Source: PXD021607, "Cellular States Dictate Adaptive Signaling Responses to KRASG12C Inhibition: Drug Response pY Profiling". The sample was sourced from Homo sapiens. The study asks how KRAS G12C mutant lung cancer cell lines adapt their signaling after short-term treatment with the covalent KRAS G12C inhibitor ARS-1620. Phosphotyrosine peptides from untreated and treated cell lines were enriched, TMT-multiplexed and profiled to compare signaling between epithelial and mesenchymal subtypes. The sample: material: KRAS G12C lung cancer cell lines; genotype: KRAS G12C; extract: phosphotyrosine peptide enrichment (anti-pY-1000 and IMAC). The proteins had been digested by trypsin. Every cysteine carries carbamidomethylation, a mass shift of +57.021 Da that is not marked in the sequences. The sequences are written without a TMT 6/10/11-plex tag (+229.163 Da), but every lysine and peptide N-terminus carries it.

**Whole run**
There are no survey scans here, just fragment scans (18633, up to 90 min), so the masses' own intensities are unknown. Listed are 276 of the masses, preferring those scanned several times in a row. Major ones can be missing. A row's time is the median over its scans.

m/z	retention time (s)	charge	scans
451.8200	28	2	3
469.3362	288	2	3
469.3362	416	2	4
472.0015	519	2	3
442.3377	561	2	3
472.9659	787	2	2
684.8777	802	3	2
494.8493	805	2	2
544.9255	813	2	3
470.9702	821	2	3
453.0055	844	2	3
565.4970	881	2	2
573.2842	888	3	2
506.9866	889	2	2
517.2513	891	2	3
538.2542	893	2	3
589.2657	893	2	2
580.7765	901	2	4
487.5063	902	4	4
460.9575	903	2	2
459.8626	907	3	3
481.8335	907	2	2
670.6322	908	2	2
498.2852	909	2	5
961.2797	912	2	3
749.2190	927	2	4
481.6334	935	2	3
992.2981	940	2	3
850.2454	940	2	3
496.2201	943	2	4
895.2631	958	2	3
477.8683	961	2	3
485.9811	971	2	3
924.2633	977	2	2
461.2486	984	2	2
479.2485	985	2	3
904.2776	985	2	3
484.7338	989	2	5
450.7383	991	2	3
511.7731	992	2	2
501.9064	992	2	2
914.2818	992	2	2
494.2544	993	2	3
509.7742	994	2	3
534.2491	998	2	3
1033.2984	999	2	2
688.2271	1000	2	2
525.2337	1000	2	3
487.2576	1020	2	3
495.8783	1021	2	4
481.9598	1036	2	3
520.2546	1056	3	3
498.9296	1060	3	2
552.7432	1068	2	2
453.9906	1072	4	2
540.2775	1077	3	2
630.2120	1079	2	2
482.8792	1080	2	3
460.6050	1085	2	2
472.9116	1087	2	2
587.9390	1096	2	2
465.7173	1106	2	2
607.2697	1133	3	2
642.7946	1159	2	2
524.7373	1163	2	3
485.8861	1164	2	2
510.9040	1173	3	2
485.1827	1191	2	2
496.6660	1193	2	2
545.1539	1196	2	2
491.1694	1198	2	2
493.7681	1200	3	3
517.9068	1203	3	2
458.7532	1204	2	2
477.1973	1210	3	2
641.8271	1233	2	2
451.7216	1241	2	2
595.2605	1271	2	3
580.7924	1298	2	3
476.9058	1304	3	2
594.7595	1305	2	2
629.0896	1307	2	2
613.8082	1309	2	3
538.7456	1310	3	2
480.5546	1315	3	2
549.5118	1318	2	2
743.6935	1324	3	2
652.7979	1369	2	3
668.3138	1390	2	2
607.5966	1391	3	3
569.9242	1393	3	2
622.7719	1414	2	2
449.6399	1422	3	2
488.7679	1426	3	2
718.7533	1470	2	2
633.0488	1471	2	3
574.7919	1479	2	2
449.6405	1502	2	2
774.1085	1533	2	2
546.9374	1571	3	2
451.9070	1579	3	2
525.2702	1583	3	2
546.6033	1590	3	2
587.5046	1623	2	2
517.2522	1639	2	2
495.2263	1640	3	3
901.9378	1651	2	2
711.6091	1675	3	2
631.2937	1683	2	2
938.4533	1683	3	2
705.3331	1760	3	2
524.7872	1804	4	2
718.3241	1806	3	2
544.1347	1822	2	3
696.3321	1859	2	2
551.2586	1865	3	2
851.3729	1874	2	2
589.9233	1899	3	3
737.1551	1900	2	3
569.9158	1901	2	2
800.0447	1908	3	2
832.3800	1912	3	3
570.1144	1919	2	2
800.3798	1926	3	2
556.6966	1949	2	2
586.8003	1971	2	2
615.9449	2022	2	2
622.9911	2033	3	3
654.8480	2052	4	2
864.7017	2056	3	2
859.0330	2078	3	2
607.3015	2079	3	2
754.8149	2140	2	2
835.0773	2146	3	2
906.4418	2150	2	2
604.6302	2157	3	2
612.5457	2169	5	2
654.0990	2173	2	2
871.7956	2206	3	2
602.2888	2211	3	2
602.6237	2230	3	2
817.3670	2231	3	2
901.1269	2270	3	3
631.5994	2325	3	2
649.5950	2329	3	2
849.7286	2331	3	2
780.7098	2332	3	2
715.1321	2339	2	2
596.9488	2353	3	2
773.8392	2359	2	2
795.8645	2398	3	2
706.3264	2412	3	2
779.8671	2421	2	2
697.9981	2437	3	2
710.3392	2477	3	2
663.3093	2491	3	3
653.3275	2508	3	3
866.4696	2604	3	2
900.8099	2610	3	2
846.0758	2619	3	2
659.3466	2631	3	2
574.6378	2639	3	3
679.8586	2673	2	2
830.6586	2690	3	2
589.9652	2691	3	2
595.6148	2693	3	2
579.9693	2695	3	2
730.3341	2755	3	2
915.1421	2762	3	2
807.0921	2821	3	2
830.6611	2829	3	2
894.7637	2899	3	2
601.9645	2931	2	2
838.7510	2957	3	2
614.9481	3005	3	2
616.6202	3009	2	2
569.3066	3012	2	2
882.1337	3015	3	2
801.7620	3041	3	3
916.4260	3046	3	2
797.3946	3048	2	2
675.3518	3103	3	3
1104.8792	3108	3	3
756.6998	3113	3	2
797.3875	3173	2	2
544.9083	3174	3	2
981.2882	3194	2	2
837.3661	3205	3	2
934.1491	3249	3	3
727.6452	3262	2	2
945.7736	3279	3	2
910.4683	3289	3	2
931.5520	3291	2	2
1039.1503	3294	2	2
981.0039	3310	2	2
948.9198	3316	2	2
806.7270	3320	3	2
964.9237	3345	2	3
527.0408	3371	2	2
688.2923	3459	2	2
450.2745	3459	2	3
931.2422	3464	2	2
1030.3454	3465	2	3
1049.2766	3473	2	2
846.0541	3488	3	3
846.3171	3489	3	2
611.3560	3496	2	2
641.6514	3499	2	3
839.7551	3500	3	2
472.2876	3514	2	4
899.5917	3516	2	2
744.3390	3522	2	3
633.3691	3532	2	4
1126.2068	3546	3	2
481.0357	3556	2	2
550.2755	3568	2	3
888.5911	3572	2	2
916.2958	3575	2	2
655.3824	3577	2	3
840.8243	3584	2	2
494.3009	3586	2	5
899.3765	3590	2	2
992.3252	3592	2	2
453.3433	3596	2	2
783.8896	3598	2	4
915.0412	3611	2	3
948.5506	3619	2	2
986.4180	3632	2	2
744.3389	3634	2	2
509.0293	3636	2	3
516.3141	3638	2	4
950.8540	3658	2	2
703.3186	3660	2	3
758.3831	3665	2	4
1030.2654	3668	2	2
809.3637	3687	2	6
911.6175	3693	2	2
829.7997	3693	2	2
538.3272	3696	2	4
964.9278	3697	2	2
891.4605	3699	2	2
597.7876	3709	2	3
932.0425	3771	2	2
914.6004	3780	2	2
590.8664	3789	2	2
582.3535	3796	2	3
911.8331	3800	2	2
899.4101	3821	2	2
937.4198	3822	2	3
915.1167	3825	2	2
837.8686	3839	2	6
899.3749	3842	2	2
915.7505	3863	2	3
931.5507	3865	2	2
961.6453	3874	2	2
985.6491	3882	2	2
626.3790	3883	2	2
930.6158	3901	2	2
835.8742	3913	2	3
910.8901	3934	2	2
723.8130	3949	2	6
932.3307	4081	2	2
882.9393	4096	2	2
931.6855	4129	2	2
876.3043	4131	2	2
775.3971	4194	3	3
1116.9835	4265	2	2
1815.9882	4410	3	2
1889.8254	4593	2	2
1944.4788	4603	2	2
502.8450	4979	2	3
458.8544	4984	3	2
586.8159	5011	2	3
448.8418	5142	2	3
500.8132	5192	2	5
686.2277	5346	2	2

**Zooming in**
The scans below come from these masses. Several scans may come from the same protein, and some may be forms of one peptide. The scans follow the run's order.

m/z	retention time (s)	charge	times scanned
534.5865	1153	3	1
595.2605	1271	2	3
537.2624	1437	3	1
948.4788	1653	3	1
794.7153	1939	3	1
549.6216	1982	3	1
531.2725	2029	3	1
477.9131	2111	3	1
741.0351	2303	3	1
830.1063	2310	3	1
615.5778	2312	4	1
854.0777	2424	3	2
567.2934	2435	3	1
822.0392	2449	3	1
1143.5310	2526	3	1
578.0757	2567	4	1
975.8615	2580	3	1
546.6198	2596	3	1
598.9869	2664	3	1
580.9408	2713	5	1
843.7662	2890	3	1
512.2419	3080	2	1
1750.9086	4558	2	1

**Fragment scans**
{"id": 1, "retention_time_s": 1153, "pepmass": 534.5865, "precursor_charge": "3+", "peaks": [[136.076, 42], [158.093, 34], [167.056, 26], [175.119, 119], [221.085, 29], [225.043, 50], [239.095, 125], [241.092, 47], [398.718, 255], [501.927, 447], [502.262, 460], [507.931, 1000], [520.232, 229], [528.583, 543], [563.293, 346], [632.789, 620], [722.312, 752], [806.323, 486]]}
Annotation: 136.076 (Imm-Y), 158.093 (y1-NH3), 175.119 (y1), 398.718 (b5²⁺), 501.927 (precursor-H3PO4³⁺), 502.262 (precursor-H3PO4³⁺+i), 520.232 (b6²⁺), 528.583 (precursor-H2O³⁺), 563.293 (y4), 632.789 (b8²⁺), 806.323 (y5)
Best hit: GHTRDY(+79.97)PQYR
P(correct): 90%
Other possibilities: none

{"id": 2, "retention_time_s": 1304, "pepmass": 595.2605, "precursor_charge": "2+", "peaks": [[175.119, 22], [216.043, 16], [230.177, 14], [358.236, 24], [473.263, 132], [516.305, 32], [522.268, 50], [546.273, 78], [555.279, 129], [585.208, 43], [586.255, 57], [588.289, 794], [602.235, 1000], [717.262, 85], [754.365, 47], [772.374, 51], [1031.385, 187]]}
Annotation: 175.119 (y1), 216.043 (Imm-Y(ph)), 358.236 (b1), 473.263 (b2), 546.273 (precursor-H3PO4²⁺), 585.208 (y4-NH3), 586.255 (precursor-H2O²⁺), 588.289 (b3), 602.235 (y4), 717.262 (y5), 754.365 (b5-H2O), 772.374 (b5)
Best hit: QDDPSY(+79.97)R
P(correct): 98%
Other possibilities: none

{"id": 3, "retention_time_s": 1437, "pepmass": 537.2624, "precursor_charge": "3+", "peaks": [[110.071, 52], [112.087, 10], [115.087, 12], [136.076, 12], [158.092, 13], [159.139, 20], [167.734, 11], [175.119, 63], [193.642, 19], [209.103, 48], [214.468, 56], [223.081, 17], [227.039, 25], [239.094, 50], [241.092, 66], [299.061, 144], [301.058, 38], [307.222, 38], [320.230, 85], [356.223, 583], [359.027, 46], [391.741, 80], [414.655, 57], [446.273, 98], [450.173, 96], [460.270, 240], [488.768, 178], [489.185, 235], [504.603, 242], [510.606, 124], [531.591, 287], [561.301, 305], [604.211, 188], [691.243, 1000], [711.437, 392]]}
Annotation: 110.071 (Imm-H), 112.087 (Imm-R-NH3), 136.076 (Imm-Y), 158.092 (y1-NH3), 175.119 (y1), 193.642 (b1²⁺), 209.103 (AH internal), 356.223 (b4²⁺), 391.741 (b5²⁺), 414.655 (y6²⁺), 450.173 (y7²⁺), 460.270 (b6²⁺), 489.185 (y3), 504.603 (precursor-H3PO4³⁺), 531.591 (precursor-NH3³⁺), 561.301 (b8²⁺), 604.211 (y4), 691.243 (y5), 711.437 (b4)
Best hit: RLPDAHSDY(+79.97)AR
P(correct): 99%
Other possibilities: none

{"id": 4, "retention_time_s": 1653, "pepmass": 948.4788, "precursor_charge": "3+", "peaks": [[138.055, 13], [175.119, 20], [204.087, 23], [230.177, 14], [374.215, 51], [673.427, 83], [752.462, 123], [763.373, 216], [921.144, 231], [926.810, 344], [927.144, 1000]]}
Annotation: 175.119 (y1), 374.215 (y3), 673.427 (b7²⁺), 752.462 (b9²⁺), 763.373 (y6), 926.810 (precursor-CH4SO³⁺), 927.144 (precursor-CH4SO³⁺+i)
Best hit: SKAGKGESAGY(+79.97)M(+15.99)EPYEAQR via the M+1 peak
P(correct): 85%
Other possibilities: none

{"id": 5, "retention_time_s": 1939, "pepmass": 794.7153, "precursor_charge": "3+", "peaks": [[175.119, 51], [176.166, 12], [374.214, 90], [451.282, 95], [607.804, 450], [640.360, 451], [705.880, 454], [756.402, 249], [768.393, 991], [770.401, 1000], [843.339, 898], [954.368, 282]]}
Annotation: 175.119 (y1), 374.214 (y3), 451.282 (b5²⁺), 640.360 (b9²⁺), 705.880 (b10²⁺), 770.401 (b11²⁺), 843.339 (y6), 954.368 (y7-H2O)
Best hit: AGKGESAGYMEPY(+79.97)EAQR
P(correct): 90%
Other possibilities: none

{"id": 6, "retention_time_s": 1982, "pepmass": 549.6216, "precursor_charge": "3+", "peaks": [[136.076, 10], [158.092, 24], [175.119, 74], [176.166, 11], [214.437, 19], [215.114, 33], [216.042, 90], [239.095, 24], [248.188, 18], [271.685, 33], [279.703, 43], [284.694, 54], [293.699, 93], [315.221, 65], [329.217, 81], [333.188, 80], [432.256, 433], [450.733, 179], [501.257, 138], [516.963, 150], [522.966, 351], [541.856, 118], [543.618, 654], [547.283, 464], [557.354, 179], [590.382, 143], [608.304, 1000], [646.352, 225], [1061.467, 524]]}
Annotation: 136.076 (Imm-Y), 158.092 (y1-NH3), 175.119 (y1), 215.114 (y2-NH3), 216.042 (Imm-Y(ph)), 284.694 (b3-H2O²⁺), 293.699 (b3²⁺), 329.217 (b4²⁺), 333.188 (y3), 432.256 (y4), 450.733 (b5²⁺), 501.257 (b6²⁺), 516.963 (precursor-H3PO4³⁺), 543.618 (precursor-H2O³⁺), 547.283 (y5), 608.304 (b8²⁺), 646.352 (y6), 1061.467 (y9)
Best hit: RVTAY(+79.97)TVDVTGR
P(correct): 99%
Other possibilities: none

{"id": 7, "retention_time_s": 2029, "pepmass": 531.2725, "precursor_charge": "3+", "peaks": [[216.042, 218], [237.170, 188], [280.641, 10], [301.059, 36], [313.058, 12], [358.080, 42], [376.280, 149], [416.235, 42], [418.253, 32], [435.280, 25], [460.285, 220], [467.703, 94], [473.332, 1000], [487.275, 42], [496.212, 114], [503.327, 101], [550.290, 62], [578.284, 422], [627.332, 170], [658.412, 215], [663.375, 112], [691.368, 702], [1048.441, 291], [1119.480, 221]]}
Annotation: 216.042 (Imm-Y(ph)), 237.170 (y2²⁺), 301.059 (Y(+79.97)G internal), 358.080 (Y(+79.97)GG internal), 376.280 (y1), 418.253 (b2), 473.332 (y2), 550.290 (a3), 578.284 (b3), 658.412 (y5), 663.375 (a4), 691.368 (b4), 1048.441 (b7), 1119.480 (b8)
Best hit: STCIY(+79.97)GGAPK
P(correct): 99%
Other possibilities: none

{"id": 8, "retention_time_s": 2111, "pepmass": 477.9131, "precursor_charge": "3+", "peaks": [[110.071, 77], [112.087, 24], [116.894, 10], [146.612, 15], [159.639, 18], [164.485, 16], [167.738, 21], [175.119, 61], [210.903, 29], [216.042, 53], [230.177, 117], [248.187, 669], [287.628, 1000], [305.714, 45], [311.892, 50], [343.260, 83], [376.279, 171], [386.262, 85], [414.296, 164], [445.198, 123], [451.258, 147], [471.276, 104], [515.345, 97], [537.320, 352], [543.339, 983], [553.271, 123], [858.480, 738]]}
Annotation: 112.087 (Imm-R-NH3), 175.119 (y1), 216.042 (Imm-Y(ph)), 287.628 (y3²⁺), 343.260 (b1), 414.296 (b2), 445.198 (y6²⁺), 515.345 (a3), 543.339 (b3), 858.480 (b6)
Best hit: LAELSDY(+79.97)RR
P(correct): 90%
Other possibilities: none

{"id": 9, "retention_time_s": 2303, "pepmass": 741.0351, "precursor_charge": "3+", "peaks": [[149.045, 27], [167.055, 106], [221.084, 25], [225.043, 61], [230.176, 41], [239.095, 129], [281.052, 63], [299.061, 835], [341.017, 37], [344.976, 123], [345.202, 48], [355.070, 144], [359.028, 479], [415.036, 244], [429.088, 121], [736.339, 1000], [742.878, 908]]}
Annotation: 345.202 (b1), 736.339 (b4), 742.878 (y11²⁺)
Best hit: DFEDPY(+79.97)NGPGSSLRK via the M+1 peak
P(correct): 25%
Other possibilities: none

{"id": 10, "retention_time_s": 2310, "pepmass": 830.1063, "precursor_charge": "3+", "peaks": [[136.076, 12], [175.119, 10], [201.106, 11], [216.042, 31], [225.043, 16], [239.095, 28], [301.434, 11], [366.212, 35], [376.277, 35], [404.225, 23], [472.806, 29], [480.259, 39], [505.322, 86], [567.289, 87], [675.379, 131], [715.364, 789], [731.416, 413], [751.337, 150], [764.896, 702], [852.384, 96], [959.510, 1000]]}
Annotation: 136.076 (Imm-Y), 216.042 (Imm-Y(ph)), 366.212 (y4²⁺), 376.277 (y1), 480.259 (y6²⁺), 505.322 (y2), 715.364 (b7²⁺), 731.416 (y4), 764.896 (b8²⁺), 959.510 (y6)
Best hit: VKEQY(+79.97)QDVPMPEEK via the M+1 peak
P(correct): 90%
Other possibilities: none

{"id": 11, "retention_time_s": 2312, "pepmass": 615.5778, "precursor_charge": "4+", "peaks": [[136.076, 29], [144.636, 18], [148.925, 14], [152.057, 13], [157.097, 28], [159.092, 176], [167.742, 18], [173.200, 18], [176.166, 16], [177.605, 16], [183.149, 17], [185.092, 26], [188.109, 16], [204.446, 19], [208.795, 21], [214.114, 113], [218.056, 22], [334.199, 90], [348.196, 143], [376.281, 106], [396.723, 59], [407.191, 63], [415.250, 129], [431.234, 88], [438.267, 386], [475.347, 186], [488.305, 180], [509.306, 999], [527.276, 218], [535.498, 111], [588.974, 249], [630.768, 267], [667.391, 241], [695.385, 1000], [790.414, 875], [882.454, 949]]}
Annotation: 136.076 (Imm-Y), 157.097 (PS-CO internal), 159.092 (Imm-W), 185.092 (PS internal), 348.196 (b4²⁺), 376.281 (y1), 396.723 (b5²⁺), 431.234 (b6-H2O²⁺), 438.267 (b2), 475.347 (y2), 509.306 (b3), 527.276 (y8³⁺), 667.391 (a4), 695.385 (b4), 790.414 (y8²⁺), 882.454 (y10²⁺)
Best hit: AHAWPSPYKDY(+79.97)EVK via the M+1 peak
P(correct): 70%
Other possibilities: AHAWPSPY(+79.97)KDYEVK via the M+1 peak - 20%
The doubt is over which residue is modified.

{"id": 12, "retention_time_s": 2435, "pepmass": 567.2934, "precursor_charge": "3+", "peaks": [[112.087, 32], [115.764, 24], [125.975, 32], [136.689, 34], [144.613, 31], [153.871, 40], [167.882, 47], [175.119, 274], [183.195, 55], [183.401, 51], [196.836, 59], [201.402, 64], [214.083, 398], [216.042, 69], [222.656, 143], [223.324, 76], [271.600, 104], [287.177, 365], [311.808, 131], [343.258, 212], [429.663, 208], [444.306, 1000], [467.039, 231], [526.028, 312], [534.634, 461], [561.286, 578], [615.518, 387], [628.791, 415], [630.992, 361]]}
Annotation: 112.087 (Imm-R-NH3), 175.119 (y1), 216.042 (Imm-Y(ph)), 222.656 (y3²⁺), 287.177 (y4²⁺), 343.258 (b1), 444.306 (b2), 534.634 (precursor-H3PO4³⁺), 561.286 (precursor-H2O³⁺), 628.791 (y9²⁺)
Best hit: LTPY(+79.97)EVDELRR
P(correct): 95%
Other possibilities: none

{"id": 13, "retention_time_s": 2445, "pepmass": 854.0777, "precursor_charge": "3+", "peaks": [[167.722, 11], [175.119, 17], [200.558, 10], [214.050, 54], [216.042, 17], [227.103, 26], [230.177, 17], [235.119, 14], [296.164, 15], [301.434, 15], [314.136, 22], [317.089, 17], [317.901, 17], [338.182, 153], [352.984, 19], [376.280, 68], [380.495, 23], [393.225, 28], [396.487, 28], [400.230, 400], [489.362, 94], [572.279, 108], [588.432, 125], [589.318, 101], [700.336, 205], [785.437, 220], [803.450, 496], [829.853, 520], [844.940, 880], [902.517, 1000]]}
Annotation: 175.119 (y1), 216.042 (Imm-Y(ph)), 227.103 (PE internal), 314.136 (PES internal), 400.230 (y3), 572.279 (y5), 589.318 (b4), 700.336 (y6), 785.437 (b6-H2O), 803.450 (b6), 829.853 (y14²⁺), 902.517 (b7)
Best hit: SGQSLTVPESTY(+79.97)TSIQGDPQR
P(correct): 75%
Other possibilities: SGQSLTVPESTYTS(+79.97)IQGDPQR - 5%
The doubt is over which residue is modified.

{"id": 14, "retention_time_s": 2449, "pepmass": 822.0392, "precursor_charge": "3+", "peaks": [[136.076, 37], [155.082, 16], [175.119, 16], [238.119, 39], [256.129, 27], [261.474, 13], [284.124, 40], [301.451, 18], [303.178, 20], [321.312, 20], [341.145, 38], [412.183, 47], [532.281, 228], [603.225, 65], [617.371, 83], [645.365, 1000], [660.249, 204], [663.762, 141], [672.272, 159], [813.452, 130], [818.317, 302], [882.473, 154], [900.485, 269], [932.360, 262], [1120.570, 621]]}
Annotation: 136.076 (Imm-Y), 155.082 (GP internal), 175.119 (y1), 238.119 (PAS-H2O internal), 256.129 (PAS internal), 284.124 (PGE internal), 303.178 (y2), 341.145 (GPGE internal), 412.183 (PGEQ internal), 532.281 (b3), 603.225 (y4), 645.365 (b4), 660.249 (y5), 663.762 (y12-NH3²⁺), 672.272 (y12²⁺), 813.452 (b6), 818.317 (y7), 882.473 (b7-H2O), 900.485 (b7), 932.360 (y8), 1120.570 (b9)
Best hit: NGMLPASYGPGEQNGTGGY(+79.97)QR via the M+1 peak
P(correct): 98%
Other possibilities: none

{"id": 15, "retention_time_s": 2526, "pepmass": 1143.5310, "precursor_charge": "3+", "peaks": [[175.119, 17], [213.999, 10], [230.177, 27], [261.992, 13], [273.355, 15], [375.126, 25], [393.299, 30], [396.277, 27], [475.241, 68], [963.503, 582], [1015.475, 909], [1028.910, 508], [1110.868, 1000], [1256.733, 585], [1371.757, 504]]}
Annotation: 175.119 (y1), 475.241 (y3), 963.503 (b13²⁺), 1015.475 (y7), 1028.910 (y15²⁺), 1256.733 (b7), 1371.757 (b8)
Best hit: ESKLPQDDDRPADEY(+79.97)DQPWEWNR via the M+1 peak
P(correct): 90%
Other possibilities: none

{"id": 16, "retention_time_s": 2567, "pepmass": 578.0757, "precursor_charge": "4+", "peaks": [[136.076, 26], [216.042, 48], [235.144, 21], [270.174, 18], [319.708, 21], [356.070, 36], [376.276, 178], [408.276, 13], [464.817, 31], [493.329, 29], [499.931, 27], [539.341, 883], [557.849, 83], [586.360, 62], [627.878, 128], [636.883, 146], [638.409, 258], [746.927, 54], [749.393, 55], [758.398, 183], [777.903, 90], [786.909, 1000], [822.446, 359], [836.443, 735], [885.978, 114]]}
Annotation: 136.076 (Imm-Y), 216.042 (Imm-Y(ph)), 270.174 (y2²⁺), 319.708 (y3²⁺), 376.276 (y1), 408.276 (b3²⁺), 464.817 (b4²⁺), 493.329 (b5²⁺), 539.341 (y2), 557.849 (b6²⁺), 586.360 (b7²⁺), 627.878 (b8-H2O²⁺), 636.883 (b8²⁺), 638.409 (y3), 749.393 (b9-H2O²⁺), 758.398 (b9²⁺), 777.903 (b10-H2O²⁺), 786.909 (b10²⁺), 836.443 (b11²⁺), 885.978 (b12²⁺)
Best hit: VEKIGEGTY(+79.97)GVVYK
P(correct): 98%
Other possibilities: none

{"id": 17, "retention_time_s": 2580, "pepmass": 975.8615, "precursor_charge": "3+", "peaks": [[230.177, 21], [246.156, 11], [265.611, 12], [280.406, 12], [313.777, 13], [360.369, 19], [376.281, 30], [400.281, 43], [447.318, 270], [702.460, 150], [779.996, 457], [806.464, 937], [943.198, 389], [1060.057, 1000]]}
Annotation: 376.281 (y1), 447.318 (y2), 702.460 (b2), 779.996 (b8²⁺), 806.464 (y5), 1060.057 (b12²⁺)
Best hit: KDKVTIADDY(+79.97)SDPFDAK via the M+1 peak
P(correct): 85%
Other possibilities: none

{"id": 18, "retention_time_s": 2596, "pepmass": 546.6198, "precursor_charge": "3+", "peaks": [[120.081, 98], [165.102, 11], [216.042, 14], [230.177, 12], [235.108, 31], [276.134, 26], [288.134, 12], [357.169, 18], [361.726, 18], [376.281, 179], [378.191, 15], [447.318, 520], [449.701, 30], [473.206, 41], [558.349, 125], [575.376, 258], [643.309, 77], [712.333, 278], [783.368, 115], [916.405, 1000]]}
Annotation: 120.081 (Imm-F), 216.042 (Imm-Y(ph)), 276.134 (FQ internal), 361.726 (y4²⁺), 376.281 (y1), 447.318 (y2), 473.206 (b1), 558.349 (y3-NH3), 575.376 (y3), 643.309 (b3), 712.333 (b4-H2O), 783.368 (b5-H2O), 916.405 (b6)
Best hit: Y(+79.97)IGSADFQAK
P(correct): 99%
Other possibilities: none

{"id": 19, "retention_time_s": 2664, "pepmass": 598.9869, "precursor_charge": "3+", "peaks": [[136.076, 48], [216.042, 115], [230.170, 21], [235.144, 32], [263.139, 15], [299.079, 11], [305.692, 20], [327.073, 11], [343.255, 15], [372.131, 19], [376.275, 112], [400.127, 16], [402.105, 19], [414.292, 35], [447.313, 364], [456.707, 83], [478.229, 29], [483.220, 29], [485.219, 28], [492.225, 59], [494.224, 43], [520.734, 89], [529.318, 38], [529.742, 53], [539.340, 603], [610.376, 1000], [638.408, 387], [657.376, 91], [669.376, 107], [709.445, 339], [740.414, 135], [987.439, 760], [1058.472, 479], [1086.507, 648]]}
Annotation: 136.076 (Imm-Y), 216.042 (Imm-Y(ph)), 230.170 (tag ion), 235.144 (VY-CO internal), 263.139 (VY internal), 305.692 (y3²⁺), 343.255 (b1), 400.127 (Y(+79.97)GV internal), 402.105 (GTY(+79.97) internal), 447.313 (y2), 529.318 (b3), 610.376 (y3), 669.376 (b5-H2O), 709.445 (y4), 987.439 (b7), 1086.507 (b8)
Best hit: IGEGTY(+79.97)GVVYKA
P(correct): 85%
Other possibilities: IGEGT(+79.97)YGVVYKA - 10%
The doubt is over which residue is modified.

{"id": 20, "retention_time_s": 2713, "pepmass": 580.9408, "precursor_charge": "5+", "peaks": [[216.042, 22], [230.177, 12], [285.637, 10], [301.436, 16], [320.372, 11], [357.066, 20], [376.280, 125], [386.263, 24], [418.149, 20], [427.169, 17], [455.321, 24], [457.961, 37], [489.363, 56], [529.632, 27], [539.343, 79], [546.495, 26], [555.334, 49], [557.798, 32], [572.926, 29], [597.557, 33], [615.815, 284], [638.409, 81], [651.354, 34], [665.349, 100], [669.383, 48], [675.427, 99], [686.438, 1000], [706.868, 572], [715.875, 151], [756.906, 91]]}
Annotation: 216.042 (Imm-Y(ph)), 376.280 (y1), 455.321 (PK internal), 457.961 (y8³⁺), 489.363 (y2), 615.815 (b6²⁺), 665.349 (b7²⁺), 675.427 (y4), 686.438 (y8²⁺), 706.868 (b8-H2O²⁺), 715.875 (b8²⁺)
Best hit: VKGEY(+79.97)DVTVPKLEGELK
P(correct): 90%
Other possibilities: none

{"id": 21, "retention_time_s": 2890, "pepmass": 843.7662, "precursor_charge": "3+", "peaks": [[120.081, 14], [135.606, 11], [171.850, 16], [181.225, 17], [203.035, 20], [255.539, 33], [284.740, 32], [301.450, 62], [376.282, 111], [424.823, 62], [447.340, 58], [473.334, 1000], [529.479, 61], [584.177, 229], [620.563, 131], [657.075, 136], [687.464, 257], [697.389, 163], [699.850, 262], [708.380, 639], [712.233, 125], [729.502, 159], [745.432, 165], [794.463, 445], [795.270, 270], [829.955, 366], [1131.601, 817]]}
Annotation: 120.081 (Imm-F), 376.282 (y1), 473.334 (y2), 584.177 (PENY(+79.97) internal), 687.464 (y4), 697.389 (b5), 699.850 (y9²⁺), 1131.601 (b9)
Best hit: QGPGQSLSFPENY(+79.97)QTLPK
P(correct): 90%
Other possibilities: none

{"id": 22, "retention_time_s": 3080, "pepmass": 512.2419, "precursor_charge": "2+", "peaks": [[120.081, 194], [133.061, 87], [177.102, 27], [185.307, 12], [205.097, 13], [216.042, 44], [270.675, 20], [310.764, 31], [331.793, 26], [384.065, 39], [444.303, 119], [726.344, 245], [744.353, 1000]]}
Annotation: 120.081 (Imm-F), 133.061 (y2), 177.102 (GF-CO internal), 205.097 (GF internal), 216.042 (Imm-Y(ph)), 444.303 (b2), 726.344 (b4-H2O), 744.353 (b4)
Best hit: TLY(+79.97)GFGG
P(correct): 85%
Other possibilities: none

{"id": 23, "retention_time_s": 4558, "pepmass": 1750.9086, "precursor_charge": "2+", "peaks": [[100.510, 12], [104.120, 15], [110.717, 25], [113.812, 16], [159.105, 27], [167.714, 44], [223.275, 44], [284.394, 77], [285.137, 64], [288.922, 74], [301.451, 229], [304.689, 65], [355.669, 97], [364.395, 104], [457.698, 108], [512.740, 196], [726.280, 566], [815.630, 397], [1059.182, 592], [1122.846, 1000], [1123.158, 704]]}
Annotation: none
Best hit: no reliable match

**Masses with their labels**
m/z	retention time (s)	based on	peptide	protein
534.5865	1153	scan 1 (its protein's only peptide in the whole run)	GHTRDY(+79.97)PQYR	PRRC2C (rests on one peptide)
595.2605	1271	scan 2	QDDPSY(+79.97)R	CTNNB1
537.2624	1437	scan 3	RLPDAHSDY(+79.97)AR	RBM14
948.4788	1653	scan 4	SKAGKGESAGY(+79.97)M(+15.99)EPYEAQR via the M+1 peak	SHB
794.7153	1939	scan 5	AGKGESAGYMEPY(+79.97)EAQR	SHB
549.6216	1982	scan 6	RVTAY(+79.97)TVDVTGR	AHNAK
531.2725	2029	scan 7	STCIY(+79.97)GGAPK	DDX17 (or a close relative)
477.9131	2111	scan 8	LAELSDY(+79.97)RR	RBM14
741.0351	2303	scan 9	DFEDPY(+79.97)NGPGSSLRK via the M+1 peak (only a guess)	SHB, if the peptide is right
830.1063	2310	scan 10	VKEQY(+79.97)QDVPMPEEK via the M+1 peak	PKP2
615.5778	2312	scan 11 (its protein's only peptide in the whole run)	AHAWPSPYKDY(+79.97)EVK via the M+1 peak (site uncertain)	GPRC5A (rests on one peptide)
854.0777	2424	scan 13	SGQSLTVPESTY(+79.97)TSIQGDPQR (uncertain)	PAG1, if the peptide is right
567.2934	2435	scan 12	LTPY(+79.97)EVDELRR	DDX17
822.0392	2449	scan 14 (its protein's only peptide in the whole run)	NGMLPASYGPGEQNGTGGY(+79.97)QR via the M+1 peak	PLEKHA7 (rests on one peptide)
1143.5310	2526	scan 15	ESKLPQDDDRPADEY(+79.97)DQPWEWNR via the M+1 peak	SHB
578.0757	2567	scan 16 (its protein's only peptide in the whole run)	VEKIGEGTY(+79.97)GVVYK	CDK2 (or a close relative) (rests on one peptide)
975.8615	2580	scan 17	KDKVTIADDY(+79.97)SDPFDAK via the M+1 peak	SHB
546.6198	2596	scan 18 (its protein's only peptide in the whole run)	Y(+79.97)IGSADFQAK	GPR176 (rests on one peptide)
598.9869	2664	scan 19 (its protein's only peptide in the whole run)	IGEGTY(+79.97)GVVYKA (site uncertain)	CDK2 (or a close relative) (rests on one peptide)
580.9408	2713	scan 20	VKGEY(+79.97)DVTVPKLEGELK	AHNAK
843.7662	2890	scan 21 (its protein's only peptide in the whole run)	QGPGQSLSFPENY(+79.97)QTLPK	PLEKHA7 (rests on one peptide)
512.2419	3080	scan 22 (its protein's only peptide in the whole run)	TLY(+79.97)GFGG	H4C1 (rests on one peptide)
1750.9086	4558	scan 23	not assigned	-

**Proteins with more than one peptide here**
- Scans 3 and 8: 2 peptides of RNA-binding protein 14 (RBM14, Q96PK6). These scans cover residues 608-616 and 637-647 of its 669 residues.
- Scans 4, 5, 15 and 17: 4 peptides of SH2 domain-containing adapter protein B (SHB, Q15464). These scans cover residues 237-253, 258-276 and 322-344 of its 509 residues. Scan 9 may belong here too.
- Scans 6 and 20: 2 peptides of Neuroblast differentiation-associated protein AHNAK (AHNAK, Q09666). These scans cover residues 156-167 and 711-727 of its 5890 residues.
- Scans 7 and 12: 2 peptides of Probable ATP-dependent RNA helicase DDX17 (DDX17, Q92841). These scans cover residues 144-154 and 275-284 of its 729 residues. 1 of the peptides could also come from a close relative.
- Scans 14 and 21: 2 peptides of Pleckstrin homology domain-containing family A member 7 (PLEKHA7, Q6IQ23). These scans cover residues 394-414 and 458-475 of its 1121 residues.
- Scans 16 and 19: 2 peptides of Cyclin-dependent kinase 2 (CDK2, P24941). These scans cover residues 7-21 of its 298 residues. Each could also come from a close relative.